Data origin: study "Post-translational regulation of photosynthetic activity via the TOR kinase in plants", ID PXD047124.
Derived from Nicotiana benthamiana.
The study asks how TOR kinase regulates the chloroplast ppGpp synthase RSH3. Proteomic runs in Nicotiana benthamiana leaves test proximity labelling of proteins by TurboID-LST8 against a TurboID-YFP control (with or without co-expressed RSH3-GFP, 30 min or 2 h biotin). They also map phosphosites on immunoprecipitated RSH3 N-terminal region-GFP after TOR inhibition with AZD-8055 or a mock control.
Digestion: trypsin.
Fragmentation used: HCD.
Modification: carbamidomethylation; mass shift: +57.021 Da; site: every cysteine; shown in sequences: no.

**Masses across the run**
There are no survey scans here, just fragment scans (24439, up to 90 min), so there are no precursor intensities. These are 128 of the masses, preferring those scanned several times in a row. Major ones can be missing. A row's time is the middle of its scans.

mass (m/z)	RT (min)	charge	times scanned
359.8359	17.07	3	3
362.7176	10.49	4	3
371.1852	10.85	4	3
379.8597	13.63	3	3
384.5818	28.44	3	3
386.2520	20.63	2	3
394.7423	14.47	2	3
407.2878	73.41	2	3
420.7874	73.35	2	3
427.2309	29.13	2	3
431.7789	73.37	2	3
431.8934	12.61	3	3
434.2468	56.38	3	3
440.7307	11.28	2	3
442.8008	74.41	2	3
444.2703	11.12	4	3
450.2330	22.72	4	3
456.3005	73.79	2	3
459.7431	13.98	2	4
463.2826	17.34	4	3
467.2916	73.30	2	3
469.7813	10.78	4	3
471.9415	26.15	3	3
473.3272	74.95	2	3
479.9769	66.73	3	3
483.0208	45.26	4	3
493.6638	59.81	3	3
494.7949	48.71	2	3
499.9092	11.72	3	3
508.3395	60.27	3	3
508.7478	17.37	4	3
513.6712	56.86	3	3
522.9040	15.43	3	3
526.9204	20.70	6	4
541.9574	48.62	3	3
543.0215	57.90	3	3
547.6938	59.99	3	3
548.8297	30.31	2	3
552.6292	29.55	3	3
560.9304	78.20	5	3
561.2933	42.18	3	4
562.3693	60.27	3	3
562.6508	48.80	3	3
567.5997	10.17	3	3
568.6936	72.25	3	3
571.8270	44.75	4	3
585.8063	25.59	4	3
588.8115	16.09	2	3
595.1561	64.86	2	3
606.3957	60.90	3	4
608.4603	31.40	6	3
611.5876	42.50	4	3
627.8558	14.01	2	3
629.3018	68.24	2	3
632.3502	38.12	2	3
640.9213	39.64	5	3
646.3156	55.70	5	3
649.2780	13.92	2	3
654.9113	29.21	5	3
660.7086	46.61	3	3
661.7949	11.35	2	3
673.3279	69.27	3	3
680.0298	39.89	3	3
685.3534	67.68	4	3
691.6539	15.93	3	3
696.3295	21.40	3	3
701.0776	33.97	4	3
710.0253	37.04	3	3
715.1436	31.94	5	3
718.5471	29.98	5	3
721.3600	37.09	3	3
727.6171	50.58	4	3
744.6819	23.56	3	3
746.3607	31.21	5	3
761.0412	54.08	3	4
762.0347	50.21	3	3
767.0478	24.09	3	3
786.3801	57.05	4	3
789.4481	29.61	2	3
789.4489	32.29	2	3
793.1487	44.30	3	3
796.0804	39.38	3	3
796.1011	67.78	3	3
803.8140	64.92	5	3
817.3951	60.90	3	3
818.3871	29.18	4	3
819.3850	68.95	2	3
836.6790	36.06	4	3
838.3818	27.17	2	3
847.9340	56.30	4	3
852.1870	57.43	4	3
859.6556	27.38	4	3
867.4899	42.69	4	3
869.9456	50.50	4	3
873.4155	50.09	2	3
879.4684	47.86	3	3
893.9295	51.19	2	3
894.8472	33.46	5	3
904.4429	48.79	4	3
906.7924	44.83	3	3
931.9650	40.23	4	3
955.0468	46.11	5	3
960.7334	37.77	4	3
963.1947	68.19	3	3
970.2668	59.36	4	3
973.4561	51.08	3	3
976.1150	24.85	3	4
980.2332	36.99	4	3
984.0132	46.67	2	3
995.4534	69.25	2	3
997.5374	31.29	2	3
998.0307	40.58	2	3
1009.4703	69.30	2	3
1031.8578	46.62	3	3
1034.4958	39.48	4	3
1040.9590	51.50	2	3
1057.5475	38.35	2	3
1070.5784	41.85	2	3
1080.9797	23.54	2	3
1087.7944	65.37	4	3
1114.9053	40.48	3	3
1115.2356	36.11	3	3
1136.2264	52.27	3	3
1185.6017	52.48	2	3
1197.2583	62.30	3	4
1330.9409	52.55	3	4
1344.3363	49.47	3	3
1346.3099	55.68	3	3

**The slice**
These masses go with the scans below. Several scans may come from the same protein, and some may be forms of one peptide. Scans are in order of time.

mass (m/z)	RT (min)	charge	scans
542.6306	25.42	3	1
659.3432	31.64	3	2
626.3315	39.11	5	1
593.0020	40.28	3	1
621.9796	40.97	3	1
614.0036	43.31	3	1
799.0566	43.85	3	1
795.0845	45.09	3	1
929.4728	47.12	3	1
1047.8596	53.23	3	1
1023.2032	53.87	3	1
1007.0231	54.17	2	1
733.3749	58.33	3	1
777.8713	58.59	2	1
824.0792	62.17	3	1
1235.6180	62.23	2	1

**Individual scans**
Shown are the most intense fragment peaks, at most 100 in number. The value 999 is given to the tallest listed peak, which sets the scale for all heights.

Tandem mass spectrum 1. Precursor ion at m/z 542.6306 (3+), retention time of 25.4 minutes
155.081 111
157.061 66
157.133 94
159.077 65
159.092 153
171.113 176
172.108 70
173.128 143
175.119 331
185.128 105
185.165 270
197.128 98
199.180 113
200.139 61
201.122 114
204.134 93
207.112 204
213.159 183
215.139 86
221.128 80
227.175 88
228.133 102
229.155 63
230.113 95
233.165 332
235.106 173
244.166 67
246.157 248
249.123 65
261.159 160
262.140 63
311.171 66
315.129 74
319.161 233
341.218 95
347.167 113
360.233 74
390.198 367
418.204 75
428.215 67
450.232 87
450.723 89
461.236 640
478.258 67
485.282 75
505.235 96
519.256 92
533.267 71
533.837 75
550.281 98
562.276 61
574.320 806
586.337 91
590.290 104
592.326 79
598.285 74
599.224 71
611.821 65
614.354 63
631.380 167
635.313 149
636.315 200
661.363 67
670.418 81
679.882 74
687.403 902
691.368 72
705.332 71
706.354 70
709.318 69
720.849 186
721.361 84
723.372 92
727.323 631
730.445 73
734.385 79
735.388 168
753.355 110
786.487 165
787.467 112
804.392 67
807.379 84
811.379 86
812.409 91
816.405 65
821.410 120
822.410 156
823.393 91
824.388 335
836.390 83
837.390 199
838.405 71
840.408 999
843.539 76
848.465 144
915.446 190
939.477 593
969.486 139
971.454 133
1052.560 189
Sequence: KPAEDGQ[+0.9840]LVILAAGDK (confidence 98%)
Peak identities: b8 = 840.408; y7 = 687.403; y6 = 574.320; y5 = 461.236; b7 = 727.323; b9 = 939.477; y4 = 390.198; y3 = 319.161; b10 = 1052.560; a8 = 812.409; b6 = 598.285; int. AAGD = 315.129; b7-H2O = 709.318; y2 = 262.140

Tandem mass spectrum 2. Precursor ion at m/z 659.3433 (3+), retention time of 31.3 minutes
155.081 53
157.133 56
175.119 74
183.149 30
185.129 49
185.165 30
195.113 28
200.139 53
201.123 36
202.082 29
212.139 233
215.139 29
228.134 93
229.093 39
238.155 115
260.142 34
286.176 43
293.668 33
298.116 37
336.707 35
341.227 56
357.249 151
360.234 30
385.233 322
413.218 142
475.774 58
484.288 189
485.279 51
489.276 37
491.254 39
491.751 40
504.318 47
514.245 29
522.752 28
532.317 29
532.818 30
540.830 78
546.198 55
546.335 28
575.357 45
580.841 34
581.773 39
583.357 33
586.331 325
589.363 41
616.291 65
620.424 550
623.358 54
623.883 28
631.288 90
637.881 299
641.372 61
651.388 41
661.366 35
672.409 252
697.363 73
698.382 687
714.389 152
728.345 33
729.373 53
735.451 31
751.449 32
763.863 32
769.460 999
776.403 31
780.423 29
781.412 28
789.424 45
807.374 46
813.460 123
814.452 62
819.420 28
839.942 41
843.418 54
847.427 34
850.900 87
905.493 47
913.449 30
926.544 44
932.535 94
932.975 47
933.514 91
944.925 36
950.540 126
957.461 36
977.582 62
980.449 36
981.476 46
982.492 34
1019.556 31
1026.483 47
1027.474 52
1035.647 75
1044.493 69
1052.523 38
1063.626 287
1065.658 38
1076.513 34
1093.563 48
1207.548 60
Sequence: MKGPAMINNSYPPAFPLK (confidence 99%)
Peak identities: y7 = 769.460; y7++ = 385.233; y6 = 672.409; y3 = 357.249; int. PAMI = 413.218; y8 = 932.535; b10 = 1044.493; b6 = 616.291; b11 = 1207.548; b8 = 843.418; int. PPAFPL = 623.358; b7 = 729.373; b10-NH3 = 1027.474; y4 = 504.318; b10-H2O = 1026.483; y5 = 575.357; b9 = 957.461; y6++ = 336.707; b2 = 260.142; b14-NH3++ = 728.345; y9 = 1019.556; b10-NH3++ = 514.245; b10++ = 522.752

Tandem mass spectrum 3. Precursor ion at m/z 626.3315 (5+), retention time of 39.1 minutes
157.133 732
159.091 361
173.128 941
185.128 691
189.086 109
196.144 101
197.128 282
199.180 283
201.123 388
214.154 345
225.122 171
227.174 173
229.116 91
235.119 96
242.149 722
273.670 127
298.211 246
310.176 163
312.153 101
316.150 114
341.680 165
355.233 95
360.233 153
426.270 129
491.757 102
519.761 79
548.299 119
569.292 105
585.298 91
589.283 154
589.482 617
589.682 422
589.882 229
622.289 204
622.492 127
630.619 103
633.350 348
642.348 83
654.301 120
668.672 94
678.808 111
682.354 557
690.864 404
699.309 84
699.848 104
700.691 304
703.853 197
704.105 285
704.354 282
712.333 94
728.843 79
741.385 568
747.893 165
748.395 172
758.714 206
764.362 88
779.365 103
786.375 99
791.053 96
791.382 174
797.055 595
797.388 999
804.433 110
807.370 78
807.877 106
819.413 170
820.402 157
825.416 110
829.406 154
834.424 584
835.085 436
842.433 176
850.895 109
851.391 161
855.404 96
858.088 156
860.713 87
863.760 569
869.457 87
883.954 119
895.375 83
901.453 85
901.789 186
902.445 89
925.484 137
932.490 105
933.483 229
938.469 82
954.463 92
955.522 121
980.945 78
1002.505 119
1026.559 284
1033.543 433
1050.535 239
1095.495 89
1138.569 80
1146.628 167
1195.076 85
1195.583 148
Sequence: ALIQISLDSSPHEELPNHLTLHPFQYK (confidence 99%)
Peak identities: y20+++ isotope = 797.388; a2 = 157.133; b2 = 185.128; y20+++ = 797.055; y22+++ = 863.760; y5 = 682.354; y8 = 1033.543; y17+++ = 700.691; b3 = 298.211; y17++ = 1050.535; y15++ = 933.483; y19+++ = 758.714; y23+++ isotope = 901.789; y12++ isotope = 748.395; y6 = 819.413; y9 = 1146.628; y5++ = 341.680; y12++ = 747.893; y2 = 310.176; y20++ isotope = 1195.583; b4 = 426.270; int. SLD = 316.150; y13++ = 804.433; y7 = 932.490; int. LIQ = 355.233; y4 = 585.298; y20++ = 1195.076; y23+++ = 901.453; y10++ = 642.348

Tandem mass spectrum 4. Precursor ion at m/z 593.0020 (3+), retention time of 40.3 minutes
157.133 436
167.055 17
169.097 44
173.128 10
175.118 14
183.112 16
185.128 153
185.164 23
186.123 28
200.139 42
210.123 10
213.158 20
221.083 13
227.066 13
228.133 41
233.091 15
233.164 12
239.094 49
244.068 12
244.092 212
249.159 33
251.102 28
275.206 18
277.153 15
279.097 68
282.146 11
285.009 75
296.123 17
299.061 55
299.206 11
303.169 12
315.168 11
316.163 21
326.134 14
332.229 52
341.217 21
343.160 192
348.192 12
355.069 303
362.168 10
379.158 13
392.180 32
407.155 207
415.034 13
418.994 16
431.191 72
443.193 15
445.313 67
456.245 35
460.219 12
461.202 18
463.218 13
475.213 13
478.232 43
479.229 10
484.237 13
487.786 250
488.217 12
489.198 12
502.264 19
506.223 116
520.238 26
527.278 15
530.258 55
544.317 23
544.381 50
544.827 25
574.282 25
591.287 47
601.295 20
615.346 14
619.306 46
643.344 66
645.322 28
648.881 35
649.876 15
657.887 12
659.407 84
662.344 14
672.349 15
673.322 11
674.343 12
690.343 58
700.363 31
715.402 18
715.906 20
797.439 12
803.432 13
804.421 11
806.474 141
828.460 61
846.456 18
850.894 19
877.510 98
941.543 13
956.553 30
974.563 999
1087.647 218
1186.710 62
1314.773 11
Sequence: ALYDQVLPAFDVLGKK (confidence 99%)
Peak identities: y9 = 974.563; a2 = 157.133; y9++ = 487.786; y10 = 1087.647; int. DQ = 244.092; int. YDQ = 407.155; int. DQV = 343.160; b2 = 185.128; y7 = 806.474; int. YDQV = 506.223; y8 = 877.510; y6 = 659.407; int. PAFD = 431.191; int. YD = 279.097; y4 = 445.313; int. PAFDVL = 643.344; y11 = 1186.710; b6 = 690.343; int. PAFDV = 530.258; y3 = 332.229; y5 = 544.381; int. PA = 169.097; int. QV-CO = 200.139; int. QV = 228.133; y12-H2O++ = 648.881; int. DQVL = 456.245; int. LY-CO = 249.159; int. LYD = 392.180; y9-H2O = 956.553; int. GK = 186.123; int. YD-CO = 251.102; int. LYDQ = 520.238; int. VL-CO = 185.164; int. PAF = 316.163; int. QVL = 341.217; y13++ isotope = 715.906; int. VL = 213.158; y13++ = 715.402; y2 = 275.206; int. LY = 277.153; b4 = 463.218; b7 = 803.432; y12++ = 657.887; b3 = 348.192; y12 = 1314.773; b6-NH3 = 673.322; int. LGK = 299.206; int. FDV = 362.168

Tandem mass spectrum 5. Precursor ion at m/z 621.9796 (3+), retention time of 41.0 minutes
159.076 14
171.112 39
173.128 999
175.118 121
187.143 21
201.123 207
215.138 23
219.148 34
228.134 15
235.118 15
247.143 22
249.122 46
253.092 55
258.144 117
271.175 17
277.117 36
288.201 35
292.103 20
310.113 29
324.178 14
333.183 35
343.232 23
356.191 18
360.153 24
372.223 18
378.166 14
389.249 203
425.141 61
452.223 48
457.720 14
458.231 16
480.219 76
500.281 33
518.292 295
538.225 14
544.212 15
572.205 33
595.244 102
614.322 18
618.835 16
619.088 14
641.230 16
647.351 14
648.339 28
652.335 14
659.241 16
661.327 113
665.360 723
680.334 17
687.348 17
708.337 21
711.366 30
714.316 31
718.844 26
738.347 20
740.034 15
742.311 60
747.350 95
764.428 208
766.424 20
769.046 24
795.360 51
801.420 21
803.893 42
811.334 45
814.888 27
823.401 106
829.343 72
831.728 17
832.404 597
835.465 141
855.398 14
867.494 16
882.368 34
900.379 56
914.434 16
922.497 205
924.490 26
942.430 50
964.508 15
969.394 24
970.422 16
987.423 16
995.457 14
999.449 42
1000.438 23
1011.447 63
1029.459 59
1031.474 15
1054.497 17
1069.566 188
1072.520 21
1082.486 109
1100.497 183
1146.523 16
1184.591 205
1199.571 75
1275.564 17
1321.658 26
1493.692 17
Sequence: SLGLGDHDFSAVFETIR (confidence 99%)
Peak identities: a2 = 173.128; y5 = 665.360; y15++ = 832.404; y4 = 518.292; y6 = 764.428; b2 = 201.123; y10 = 1184.591; y8 = 922.497; y3 = 389.249; y9 = 1069.566; b11 = 1100.497; y7 = 835.465; y1 = 175.118; b3 = 258.144; y11++ = 661.327; b11-H2O = 1082.486; y15-H2O++ = 823.401; y13++ = 747.350; b12 = 1199.571; b10-H2O = 1011.447; int. GDHD = 425.141; b10 = 1029.459; int. DH = 253.092; b8 = 795.360; b9 = 942.430; int. FE-CO = 249.122; y14++ = 803.893; int. LG = 171.112; int. FE = 277.117; y2 = 288.201; y5++ = 333.183; int. VF-CO = 219.148; y4-H2O = 500.281; int. GDH = 310.113; y5-NH3 = 648.339; y11 = 1321.658; y12++ = 718.844; int. FET-H2O = 360.153; int. TI = 215.138; int. VF = 247.143; int. TI-CO = 187.143; b14++ = 738.347; y3-NH3 = 372.223; y2-NH3 = 271.175; b7 = 680.334; y13 = 1493.692; a9 = 914.434; int. GLG = 228.134; y5-H2O++ = 324.178; int. FET = 378.166; int. SA = 159.076; y5-H2O = 647.351; a7 = 652.335

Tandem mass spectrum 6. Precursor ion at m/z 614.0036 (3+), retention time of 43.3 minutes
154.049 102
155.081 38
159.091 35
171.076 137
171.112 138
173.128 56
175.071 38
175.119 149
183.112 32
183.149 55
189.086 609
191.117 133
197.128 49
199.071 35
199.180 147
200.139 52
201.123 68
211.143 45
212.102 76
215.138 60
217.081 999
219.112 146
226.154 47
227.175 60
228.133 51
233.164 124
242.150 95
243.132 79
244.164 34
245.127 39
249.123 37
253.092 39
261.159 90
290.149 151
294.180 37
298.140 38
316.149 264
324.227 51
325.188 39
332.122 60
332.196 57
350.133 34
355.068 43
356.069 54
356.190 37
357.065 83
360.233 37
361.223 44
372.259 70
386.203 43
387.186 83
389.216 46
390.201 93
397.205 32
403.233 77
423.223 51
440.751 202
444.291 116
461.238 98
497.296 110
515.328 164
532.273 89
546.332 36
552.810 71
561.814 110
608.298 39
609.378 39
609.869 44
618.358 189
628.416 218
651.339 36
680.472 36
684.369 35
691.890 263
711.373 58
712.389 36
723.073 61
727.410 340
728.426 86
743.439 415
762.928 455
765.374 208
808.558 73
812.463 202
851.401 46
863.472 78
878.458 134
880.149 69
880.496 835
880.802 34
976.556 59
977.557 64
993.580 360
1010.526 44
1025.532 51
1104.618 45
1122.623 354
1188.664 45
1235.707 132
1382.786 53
Sequence: SEVAAFLEIHDIAGLVR (confidence 99%)
Peak identities: b2 = 217.081; y8 = 880.496; a2 = 189.086; y14++ = 762.928; y7 = 743.439; y9 = 993.580; y10 = 1122.623; y13++ = 727.410; b3 = 316.149; y12++ = 691.890; y6 = 628.416; y8++ = 440.751; y15++ = 812.463; y11++ = 618.358; y5 = 515.328; int. AAF = 290.149; y1 = 175.119; int. AF = 219.112; int. VA = 171.112; int. AF-CO = 191.117; y11 = 1235.707; int. FL-CO = 233.164; y4 = 444.291; y9++ = 497.296; y10++ = 561.814; int. AFLE = 461.238; int. VAA = 242.150; int. FLE = 390.201; int. FL = 261.159; b4 = 387.186; int. LE = 243.132; y8-NH3 = 863.472; int. AAFL = 403.233; y10-H2O++ = 552.810; y9-NH3 isotope = 977.557; int. LE-CO = 215.138; y9-NH3 = 976.556; int. AFL = 332.196; y12 = 1382.786; int. VAAF = 389.216; y10-H2O = 1104.618; int. HD = 253.092; b3-H2O = 298.140; b2-H2O = 199.071

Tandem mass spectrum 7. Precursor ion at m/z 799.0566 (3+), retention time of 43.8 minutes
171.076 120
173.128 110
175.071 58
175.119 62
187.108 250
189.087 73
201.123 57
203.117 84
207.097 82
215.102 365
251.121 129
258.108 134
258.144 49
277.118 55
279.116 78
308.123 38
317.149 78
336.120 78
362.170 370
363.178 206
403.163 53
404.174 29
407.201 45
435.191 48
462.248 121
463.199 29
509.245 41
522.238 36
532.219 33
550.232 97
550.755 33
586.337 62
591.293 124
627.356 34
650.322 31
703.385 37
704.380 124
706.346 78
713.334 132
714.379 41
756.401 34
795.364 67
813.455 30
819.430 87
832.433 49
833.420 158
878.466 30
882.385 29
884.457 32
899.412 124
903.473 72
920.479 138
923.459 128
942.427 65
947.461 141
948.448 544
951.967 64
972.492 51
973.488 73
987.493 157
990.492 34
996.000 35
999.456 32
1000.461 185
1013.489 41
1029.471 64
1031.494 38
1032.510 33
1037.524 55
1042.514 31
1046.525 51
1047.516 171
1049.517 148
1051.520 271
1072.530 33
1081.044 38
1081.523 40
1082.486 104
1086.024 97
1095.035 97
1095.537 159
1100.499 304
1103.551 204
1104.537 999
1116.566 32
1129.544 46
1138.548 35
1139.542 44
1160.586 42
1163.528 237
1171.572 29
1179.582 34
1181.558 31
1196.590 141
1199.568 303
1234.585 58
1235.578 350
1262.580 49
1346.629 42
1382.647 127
Against scan 5, this peptide measures about 531.23 Da heavier. The peaks in common include scan 5's b2, b3, b8, b9, b10, b11 and b12. Shifted by that mass: that scan's y1 to 706.346 (y7 here), y2 to 819.430 (y8 here), y3 to 920.479 (y9 here), y4 to 1049.517 (y10 here), y5 to 1196.590 (y11 here).
Sequence: SLGLGDHDFSAVFETIRGAQSST (confidence 99%)
Peak identities: b11 = 1100.499; b12 = 1199.568; b20++ = 1051.520; b21++ isotope = 1095.537; b19++ = 987.493; y10 = 1049.517; y11 = 1196.590; y9 = 920.479; b17++ = 923.459; a2 = 173.128; b11-H2O = 1082.486; b21++ = 1095.035; b21-H2O++ = 1086.024; y8 = 819.430; y2 = 207.097; y7 = 706.346; y2-H2O = 189.087; b8 = 795.364; b9 = 942.427; b10 = 1029.471; b18++ = 951.967; b2 = 201.123; b3 = 258.144; b22-H2O++ = 1129.544; b13 = 1346.629; b22++ = 1138.548; b11++ = 550.755; b20-H2O++ = 1042.514; b12-H2O = 1181.558; y4-H2O = 404.174; a12 = 1171.572

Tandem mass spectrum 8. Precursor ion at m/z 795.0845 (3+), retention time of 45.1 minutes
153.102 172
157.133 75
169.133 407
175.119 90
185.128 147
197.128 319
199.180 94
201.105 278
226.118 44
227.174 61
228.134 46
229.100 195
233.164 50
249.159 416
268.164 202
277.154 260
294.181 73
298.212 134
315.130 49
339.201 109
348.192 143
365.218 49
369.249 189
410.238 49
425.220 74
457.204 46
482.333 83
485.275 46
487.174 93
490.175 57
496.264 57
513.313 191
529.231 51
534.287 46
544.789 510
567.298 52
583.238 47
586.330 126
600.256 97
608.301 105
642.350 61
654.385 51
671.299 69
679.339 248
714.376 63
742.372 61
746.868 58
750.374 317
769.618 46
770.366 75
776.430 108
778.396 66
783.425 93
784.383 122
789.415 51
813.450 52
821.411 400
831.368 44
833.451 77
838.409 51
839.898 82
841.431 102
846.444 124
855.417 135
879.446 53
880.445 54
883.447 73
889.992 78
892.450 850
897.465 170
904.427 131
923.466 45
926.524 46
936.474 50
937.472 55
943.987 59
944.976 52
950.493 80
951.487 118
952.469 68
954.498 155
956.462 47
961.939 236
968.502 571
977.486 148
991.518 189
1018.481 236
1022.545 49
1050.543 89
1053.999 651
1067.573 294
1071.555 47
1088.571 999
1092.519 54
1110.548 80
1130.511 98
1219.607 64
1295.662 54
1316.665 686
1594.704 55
Sequence: LALALGDENAVPMPVAAAANEAFK (confidence 99%)
Peak identities: y11 = 1088.571; y9 = 892.450; y13 = 1316.665; b10 = 968.502; y11++ = 544.789; int. VP-CO = 169.133; y8 = 821.411; int. VP = 197.128; y7 = 750.374; b11 = 1067.573; int. PM-CO = 201.105; y2-NH3 = 277.154; y6 = 679.339; int. AVP = 268.164; int. PM = 229.100; y10 = 991.518; b4 = 369.249; b9 = 897.465; b2 = 185.128; y3-NH3 = 348.192; b3 = 298.212; int. PVAA = 339.201; y5 = 608.301; b8 = 783.425; b11-NH3 = 1050.543; b5 = 482.333; b10-H2O = 950.493; a2 = 157.133; int. VPMP = 425.220; y2 = 294.181; y12 = 1219.607; y10++ = 496.264; b9-NH3 = 880.445; b13 = 1295.662; int. PMPVAA = 567.298; b7 = 654.385; int. PVAAA = 410.238; int. ENA = 315.130; y3 = 365.218

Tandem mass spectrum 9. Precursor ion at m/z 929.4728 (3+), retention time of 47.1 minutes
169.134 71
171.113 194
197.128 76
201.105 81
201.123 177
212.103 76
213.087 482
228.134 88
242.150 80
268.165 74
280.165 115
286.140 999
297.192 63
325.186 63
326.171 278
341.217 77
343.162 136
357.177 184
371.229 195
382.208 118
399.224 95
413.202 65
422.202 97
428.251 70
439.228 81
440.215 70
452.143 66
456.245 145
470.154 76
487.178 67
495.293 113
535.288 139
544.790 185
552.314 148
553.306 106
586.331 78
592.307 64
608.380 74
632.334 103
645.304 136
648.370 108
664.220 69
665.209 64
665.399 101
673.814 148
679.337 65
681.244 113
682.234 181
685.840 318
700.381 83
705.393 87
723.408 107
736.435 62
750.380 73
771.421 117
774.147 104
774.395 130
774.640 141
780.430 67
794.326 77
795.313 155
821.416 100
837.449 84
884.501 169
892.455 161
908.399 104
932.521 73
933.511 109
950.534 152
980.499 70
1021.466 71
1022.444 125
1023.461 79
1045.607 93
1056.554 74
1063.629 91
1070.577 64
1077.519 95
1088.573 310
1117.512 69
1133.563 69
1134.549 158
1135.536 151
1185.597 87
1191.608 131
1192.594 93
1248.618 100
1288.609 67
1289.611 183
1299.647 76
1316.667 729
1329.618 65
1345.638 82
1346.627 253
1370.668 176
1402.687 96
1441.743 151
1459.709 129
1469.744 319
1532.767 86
Sequence: DMRLALALGDENAVPMPVAAAANEAFK as its M+1 isotope (confidence 99%)
Peak identities: int. LGD = 286.140; y13 = 1316.667; b14 = 1469.744; b13++ = 685.840; y11 = 1088.573; y11++ = 544.790; int. ALGD = 357.177; b13 = 1370.668; b8 = 884.501; y9 = 892.455; a14 = 1441.743; int. NAVP = 382.208; b7 = 771.421; y8 = 821.416; b11 = 1185.597; b6 = 700.381; int. ALG = 242.150; b12 = 1299.647; b10 = 1056.554; int. AVP = 268.165; y7 = 750.380; y6 = 679.337

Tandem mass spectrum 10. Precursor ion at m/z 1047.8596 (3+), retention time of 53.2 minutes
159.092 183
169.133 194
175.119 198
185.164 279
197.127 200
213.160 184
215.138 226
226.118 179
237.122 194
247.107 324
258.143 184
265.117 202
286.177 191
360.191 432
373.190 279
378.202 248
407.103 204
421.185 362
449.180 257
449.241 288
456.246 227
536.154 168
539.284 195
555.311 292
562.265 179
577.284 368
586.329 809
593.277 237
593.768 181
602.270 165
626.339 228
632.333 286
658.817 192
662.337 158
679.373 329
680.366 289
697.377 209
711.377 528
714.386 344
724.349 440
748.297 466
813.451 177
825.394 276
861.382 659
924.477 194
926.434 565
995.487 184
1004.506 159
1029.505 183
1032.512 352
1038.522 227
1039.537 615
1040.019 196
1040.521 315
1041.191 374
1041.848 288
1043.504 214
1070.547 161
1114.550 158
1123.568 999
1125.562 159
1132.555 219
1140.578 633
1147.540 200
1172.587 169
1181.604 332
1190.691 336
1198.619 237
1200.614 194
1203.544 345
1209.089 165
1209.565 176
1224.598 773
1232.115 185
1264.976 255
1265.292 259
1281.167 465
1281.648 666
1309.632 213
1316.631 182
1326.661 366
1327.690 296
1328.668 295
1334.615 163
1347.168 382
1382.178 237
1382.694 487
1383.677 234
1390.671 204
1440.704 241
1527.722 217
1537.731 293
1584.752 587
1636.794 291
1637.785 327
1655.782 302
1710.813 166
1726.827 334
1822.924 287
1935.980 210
Sequence: YTIAMLSDPAAALSVVFDKDGALEQICGGK as its M+1 isotope (confidence 99%)
Peak identities: y22++ = 1123.568; y24++ = 1224.598; y20++ = 1039.537; y25++ = 1281.167; b3-H2O = 360.191; y4 = 421.185; y10 = 1032.512; y15 isotope = 1637.785; b2-H2O = 247.107; y14 = 1537.731; y15 = 1636.794; prec-NH3+++ = 1041.848; b4 = 449.241; y17 = 1822.924; b3 = 378.202; b27++ = 1440.704; y27++ = 1382.178; y18 = 1935.980; y13 = 1390.671; b2 = 265.117; y11 = 1147.540; a2 = 237.122; int. TIA = 286.177; y19-NH3++ = 995.487; b5-H2O = 562.265; y23-NH3++ = 1172.587; y6 = 662.337

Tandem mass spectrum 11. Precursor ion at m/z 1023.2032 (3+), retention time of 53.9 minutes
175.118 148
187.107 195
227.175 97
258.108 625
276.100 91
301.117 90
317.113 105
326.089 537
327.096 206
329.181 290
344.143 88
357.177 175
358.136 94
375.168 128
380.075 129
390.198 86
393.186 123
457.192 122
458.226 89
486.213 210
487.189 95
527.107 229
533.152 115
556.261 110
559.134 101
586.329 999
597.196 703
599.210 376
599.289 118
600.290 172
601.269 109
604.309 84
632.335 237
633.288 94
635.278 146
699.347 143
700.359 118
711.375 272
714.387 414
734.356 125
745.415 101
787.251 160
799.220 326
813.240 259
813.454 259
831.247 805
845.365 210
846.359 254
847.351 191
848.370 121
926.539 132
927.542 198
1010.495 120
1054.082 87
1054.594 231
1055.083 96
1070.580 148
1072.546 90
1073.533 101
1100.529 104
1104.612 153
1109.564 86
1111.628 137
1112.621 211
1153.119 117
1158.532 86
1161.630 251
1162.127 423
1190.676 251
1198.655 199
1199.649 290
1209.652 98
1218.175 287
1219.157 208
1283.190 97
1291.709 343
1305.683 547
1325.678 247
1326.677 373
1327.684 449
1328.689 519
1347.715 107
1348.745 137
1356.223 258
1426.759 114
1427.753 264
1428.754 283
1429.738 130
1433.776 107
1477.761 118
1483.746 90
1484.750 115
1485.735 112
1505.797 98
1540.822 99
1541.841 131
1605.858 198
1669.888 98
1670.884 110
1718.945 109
Sequence: AADVEFLNTFQLLTAKPVVYLVNMNEK (confidence 90%)
Peak identities: b3 = 258.108; y11 = 1305.683; y20++ isotope = 1162.127; y22++ = 1291.709; a4 = 329.181; y21++ = 1218.175; y23++ = 1356.223; y20++ = 1161.630; b5 = 486.213; y14 = 1605.858; b4 = 357.177; y19++ = 1104.612; y5 = 635.278; y6 = 734.356; y8 = 1010.495; y20-NH3++ = 1153.119; y15 = 1718.945; y12 = 1433.776; y23-NH3++ = 1347.715; y21-NH3++ = 1209.652; y22-NH3++ = 1283.190; b6 = 633.288; a5 = 458.226; int. DVE = 344.143; y18++ = 1054.082; y9 = 1109.564; y3 = 390.198

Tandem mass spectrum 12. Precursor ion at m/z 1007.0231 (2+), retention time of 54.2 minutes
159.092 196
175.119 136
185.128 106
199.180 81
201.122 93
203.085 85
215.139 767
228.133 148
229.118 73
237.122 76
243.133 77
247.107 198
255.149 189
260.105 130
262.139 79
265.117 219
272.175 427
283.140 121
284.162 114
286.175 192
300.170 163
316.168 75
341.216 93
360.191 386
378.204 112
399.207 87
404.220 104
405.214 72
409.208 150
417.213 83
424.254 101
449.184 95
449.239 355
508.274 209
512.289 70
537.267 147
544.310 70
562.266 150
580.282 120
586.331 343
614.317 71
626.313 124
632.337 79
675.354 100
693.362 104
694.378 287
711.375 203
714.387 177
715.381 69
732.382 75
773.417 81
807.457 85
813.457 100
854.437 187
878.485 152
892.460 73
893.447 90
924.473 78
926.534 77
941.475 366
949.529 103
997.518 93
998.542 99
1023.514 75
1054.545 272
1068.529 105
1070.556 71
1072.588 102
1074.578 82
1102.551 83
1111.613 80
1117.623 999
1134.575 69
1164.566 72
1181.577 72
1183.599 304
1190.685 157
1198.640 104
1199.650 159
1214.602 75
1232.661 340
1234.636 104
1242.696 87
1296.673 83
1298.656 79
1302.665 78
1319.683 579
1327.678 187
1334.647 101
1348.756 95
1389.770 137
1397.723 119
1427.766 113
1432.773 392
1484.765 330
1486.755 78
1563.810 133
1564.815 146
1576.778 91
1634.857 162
Sequence: YTIAMLSDPAAALSVVFDK as its M+1 isotope (confidence 99%)
Peak identities: y11 = 1117.623; y13 = 1319.683; y14 = 1432.773; b3-H2O = 360.191; b4 = 449.239; y12 = 1232.661; y6 = 694.378; b2 = 265.117; y4 = 508.274; b2-H2O = 247.107; int. TIA = 286.175; y16 = 1634.857; y8 = 878.485; b5-H2O = 562.266; y3 = 409.208; y15 isotope = 1564.815; y15 = 1563.810; b5 = 580.282; b3 = 378.204; b6 = 693.362; y9 = 949.529; int. PAAAL = 424.254; b6-H2O = 675.354; prec-H2O++ = 997.518; y7 = 807.457; int. TIAM = 417.213; y15-H2O++ = 773.417; y2 = 262.139; b15-H2O = 1486.755; y13-NH3 = 1302.665; a2 = 237.122; int. IAM = 316.168

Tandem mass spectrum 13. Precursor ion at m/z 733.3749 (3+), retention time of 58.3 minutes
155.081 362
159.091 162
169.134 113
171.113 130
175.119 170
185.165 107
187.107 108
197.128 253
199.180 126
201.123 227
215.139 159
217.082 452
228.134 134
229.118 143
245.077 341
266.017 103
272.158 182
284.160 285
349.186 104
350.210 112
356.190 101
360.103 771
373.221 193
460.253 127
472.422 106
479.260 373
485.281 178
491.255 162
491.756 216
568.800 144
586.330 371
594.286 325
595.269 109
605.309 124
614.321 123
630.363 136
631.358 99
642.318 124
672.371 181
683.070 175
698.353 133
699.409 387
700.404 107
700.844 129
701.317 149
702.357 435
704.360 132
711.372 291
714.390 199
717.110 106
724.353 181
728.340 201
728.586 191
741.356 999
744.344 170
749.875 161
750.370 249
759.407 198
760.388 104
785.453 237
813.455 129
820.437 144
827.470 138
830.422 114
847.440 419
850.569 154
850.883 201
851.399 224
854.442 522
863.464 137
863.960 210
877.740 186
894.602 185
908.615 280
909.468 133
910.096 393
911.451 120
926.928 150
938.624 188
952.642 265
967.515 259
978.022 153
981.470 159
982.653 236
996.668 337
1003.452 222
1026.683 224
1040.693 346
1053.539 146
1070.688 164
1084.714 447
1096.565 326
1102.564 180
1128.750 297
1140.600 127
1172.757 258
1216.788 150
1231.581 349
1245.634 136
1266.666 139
Sequence: DEDISPFKAVELLFDFNAK (confidence 99%)
Peak identities: y6 = 741.356; b3 = 360.103; y7 = 854.442; a2 = 217.082; y4 = 479.260; b11 = 1231.581; b2 = 245.077; y9 = 1096.565; y5 = 594.286; y8 = 967.515; y2-NH3 = 201.123; y15++ isotope = 863.960; int. PFK = 373.221; int. PFKAVE = 672.371; y11 = 1266.666; y15++ = 863.464; int. SPFK = 460.253

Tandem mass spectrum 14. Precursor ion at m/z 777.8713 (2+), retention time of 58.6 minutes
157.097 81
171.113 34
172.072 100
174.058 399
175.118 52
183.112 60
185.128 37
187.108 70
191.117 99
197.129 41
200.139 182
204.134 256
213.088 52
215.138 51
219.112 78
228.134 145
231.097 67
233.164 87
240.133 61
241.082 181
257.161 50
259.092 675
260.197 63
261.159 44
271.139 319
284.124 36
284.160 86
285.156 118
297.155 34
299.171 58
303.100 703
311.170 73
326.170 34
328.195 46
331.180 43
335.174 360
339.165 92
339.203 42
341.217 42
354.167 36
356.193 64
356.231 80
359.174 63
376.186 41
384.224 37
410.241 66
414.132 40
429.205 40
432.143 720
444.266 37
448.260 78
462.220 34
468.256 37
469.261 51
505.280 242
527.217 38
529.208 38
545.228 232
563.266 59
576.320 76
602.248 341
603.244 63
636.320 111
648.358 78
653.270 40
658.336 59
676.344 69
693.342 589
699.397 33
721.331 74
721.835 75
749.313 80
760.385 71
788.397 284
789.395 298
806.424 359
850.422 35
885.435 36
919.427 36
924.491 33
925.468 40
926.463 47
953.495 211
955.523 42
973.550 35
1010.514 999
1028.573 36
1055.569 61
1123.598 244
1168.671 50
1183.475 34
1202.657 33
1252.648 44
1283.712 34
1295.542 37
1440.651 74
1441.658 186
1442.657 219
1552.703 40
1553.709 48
Sequence: [+42.0106]-MEEIGFLGMGIMGK (confidence 99%)
Peak identities: y10 = 1010.514; b3 = 432.143; b2 = 303.100; int. EE = 259.092; y7 = 693.342; b1 = 174.058; y3 = 335.174; y8 = 806.424; b5 = 602.248; y8-NH3 = 789.395; y2 = 204.134; y11 = 1123.598; y5 = 505.280; b4 = 545.228; y9 = 953.495; int. EE-H2O = 241.082; y6 = 636.320; int. FL-CO = 233.164; b6 = 749.313; y4 = 448.260; y2-NH3 = 187.108; int. EE-CO = 231.097; int. LGMG = 359.174; int. FL = 261.159; y12 = 1252.648; b3-H2O = 414.132; b4-H2O = 527.217; b8 = 919.427; int. IG = 171.113

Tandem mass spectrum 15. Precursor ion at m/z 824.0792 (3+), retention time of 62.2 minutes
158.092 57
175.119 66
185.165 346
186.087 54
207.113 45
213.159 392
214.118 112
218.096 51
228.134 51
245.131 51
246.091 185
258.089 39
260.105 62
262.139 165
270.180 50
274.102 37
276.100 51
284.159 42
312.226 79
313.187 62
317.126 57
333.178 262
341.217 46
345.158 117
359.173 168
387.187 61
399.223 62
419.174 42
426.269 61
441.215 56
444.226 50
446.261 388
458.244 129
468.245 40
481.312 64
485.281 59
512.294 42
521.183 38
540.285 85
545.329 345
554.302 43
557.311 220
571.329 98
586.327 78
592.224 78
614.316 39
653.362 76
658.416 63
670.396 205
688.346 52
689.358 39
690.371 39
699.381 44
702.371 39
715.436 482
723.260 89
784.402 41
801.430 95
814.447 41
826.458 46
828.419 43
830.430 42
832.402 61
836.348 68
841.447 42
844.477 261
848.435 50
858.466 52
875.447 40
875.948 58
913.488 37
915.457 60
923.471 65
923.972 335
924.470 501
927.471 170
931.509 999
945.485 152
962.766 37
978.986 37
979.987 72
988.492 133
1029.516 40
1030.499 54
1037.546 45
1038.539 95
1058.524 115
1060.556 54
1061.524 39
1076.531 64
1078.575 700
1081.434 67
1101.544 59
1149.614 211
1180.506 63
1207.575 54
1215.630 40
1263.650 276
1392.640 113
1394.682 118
Sequence: LVVNMIMGSMMNAFSEGIVLADK (confidence 99%)
Peak identities: y9 = 931.509; y10 = 1078.575; y7 = 715.436; b2 = 213.159; y4 = 446.261; a2 = 185.165; y5 = 545.329; y12 = 1263.650; y3 = 333.178; y8 = 844.477; b5 = 557.311; y11 = 1149.614; b6 = 670.396; int. NM = 246.091; b9-H2O = 927.471; int. NMI = 359.173; y2 = 262.139; b9 = 945.485; int. VNMI = 458.244; y13 = 1394.682; int. VNM = 345.158; b10-H2O = 1058.524; b13 = 1392.640; int. VN = 214.118; b7 = 801.430; b5-NH3 = 540.285; b3 = 312.226; b6-NH3 = 653.362; b10 = 1076.531; y6 = 658.416; int. VVN = 313.187; int. EGIV = 399.223; int. SEGI = 387.187; b4 = 426.269; int. NA-CO = 158.092; int. MNA = 317.126; b11 = 1207.575; int. NA = 186.087; y10-H2O = 1060.556; b8 = 858.466; int. MI = 245.131; int. NM-CO = 218.096; int. MGS = 276.100; int. GIV = 270.180; int. VVNM = 444.226; y8-H2O = 826.458; b7-NH3 = 784.402; int. MGS-H2O = 258.089; int. SEG = 274.102; y9-H2O = 913.488

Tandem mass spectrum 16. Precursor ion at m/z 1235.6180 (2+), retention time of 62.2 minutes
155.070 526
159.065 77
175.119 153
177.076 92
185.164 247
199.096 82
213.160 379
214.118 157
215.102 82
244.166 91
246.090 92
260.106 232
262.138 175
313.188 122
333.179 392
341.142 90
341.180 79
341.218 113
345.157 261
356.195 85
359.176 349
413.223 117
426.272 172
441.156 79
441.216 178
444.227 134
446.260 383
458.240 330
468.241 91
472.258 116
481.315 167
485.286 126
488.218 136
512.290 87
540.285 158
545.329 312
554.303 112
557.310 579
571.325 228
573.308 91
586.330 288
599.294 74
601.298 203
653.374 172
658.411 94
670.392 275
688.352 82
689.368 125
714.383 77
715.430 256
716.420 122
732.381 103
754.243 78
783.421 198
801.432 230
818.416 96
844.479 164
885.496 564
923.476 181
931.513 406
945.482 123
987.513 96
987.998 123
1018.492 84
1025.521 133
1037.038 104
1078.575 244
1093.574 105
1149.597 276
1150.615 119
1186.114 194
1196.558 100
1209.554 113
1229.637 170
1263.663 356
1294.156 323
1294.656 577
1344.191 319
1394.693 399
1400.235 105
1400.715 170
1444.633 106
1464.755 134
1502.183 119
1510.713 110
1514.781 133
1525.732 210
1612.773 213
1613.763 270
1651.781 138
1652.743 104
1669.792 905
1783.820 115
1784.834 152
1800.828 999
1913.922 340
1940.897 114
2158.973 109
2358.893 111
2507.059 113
The same neutral mass as scan 15, in a different charge state and at about the same time. The peaks in common include that scan's y6, y7, y8, y9, y10, y11, y12 and y13.
Sequence: LVVNMIMGSMMNAFSEGIVLADK (confidence 99%)
Peak identities: y17 = 1800.828; y16 = 1669.792; b5 = 557.310; y9 = 931.513; y13 = 1394.693; y3 = 333.179; y4 = 446.260; b2 = 213.160; y12 = 1263.663; int. NMI = 359.176; y18 = 1913.922; int. VNMI = 458.240; y5 = 545.329; y11 = 1149.597; b6 = 670.392; y15 isotope = 1613.763; int. VNM = 345.157; y7 = 715.430; a2 = 185.164; y10 = 1078.575; b7 = 801.432; y15 = 1612.773; y14 = 1525.732; b7-H2O = 783.421; y2 = 262.138; b4 = 426.272; b6-NH3 = 653.374; y8 = 844.479; b5-NH3 = 540.285; int. VN = 214.118; y17-NH3 isotope = 1784.834; y16-H2O = 1651.781; int. VVNM = 444.227; b9 = 945.482; int. VVN = 313.188; y17-NH3 = 1783.820; y20 = 2158.973; y16-NH3 = 1652.743; y6 = 658.411; int. NM = 246.090

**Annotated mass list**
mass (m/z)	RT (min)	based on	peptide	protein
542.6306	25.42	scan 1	KPAEDGQ[+0.9840]LVILAAGDK	Glyoxylate/succinic semialdehyde reductase 1 (A0A1U7VVX0)
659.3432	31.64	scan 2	MKGPAMINNSYPPAFPLK	Glyoxylate/succinic semialdehyde reductase 1 (A0A1U7VVX0)
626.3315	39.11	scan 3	ALIQISLDSSPHEELPNHLTLHPFQYK	rps4
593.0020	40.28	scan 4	ALYDQVLPAFDVLGKK	Glyoxylate/succinic semialdehyde reductase 1 (A0A1U7VVX0)
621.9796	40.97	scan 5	SLGLGDHDFSAVFETIR	Glyoxylate/succinic semialdehyde reductase 1 (A0A1U7VVX0)
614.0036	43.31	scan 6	SEVAAFLEIHDIAGLVR	Obg-like ATPase 1 (A0A1U7YXY2)
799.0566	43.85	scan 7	SLGLGDHDFSAVFETIRGAQSST	Glyoxylate/succinic semialdehyde reductase 1 (A0A1U7VVX0)
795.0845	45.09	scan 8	LALALGDENAVPMPVAAAANEAFK	Glyoxylate/succinic semialdehyde reductase 1 (A0A1U7VVX0)
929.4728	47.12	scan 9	DMRLALALGDENAVPMPVAAAANEAFK as its M+1 isotope	Glyoxylate/succinic semialdehyde reductase 1 (A0A1U7VVX0)
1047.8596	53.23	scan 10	YTIAMLSDPAAALSVVFDKDGALEQICGGK as its M+1 isotope	Glyoxylate/succinic semialdehyde reductase 1 (A0A1U7VVX0)
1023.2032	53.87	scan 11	AADVEFLNTFQLLTAKPVVYLVNMNEK	Obg-like ATPase 1 (A0A1U7YXY2)
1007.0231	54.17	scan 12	YTIAMLSDPAAALSVVFDK as its M+1 isotope	Glyoxylate/succinic semialdehyde reductase 1 (A0A1U7VVX0)
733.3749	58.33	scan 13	DEDISPFKAVELLFDFNAK	Replication factor C subunit 1 (A0A1U7XHY1)
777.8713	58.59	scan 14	[+42.0106]-MEEIGFLGMGIMGK	a variant or close relative of Glyoxylate/succinic semialdehyde reductase 1 (A0A1U7VVX0)
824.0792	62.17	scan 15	LVVNMIMGSMMNAFSEGIVLADK	a variant or close relative of Glyoxylate/succinic semialdehyde reductase 1 (A0A1U7VVX0)
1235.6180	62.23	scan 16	LVVNMIMGSMMNAFSEGIVLADK	a variant or close relative of Glyoxylate/succinic semialdehyde reductase 1 (A0A1U7VVX0)

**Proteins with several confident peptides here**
- Scans 1, 2, 4, 5, 7, 8, 9, 10, 12, 14, 15 and 16: 11 peptides of Glyoxylate/succinic semialdehyde reductase 1 (LOC104217511, A0A1U7VVX0, Nicotiana sylvestris) or of its close relatives.
- Scans 6 and 11: 2 peptides of Obg-like ATPase 1 (LOC104248933, A0A1U7YXY2, Nicotiana sylvestris). These scans cover residues 84-100 and 208-234 of its 394 residues.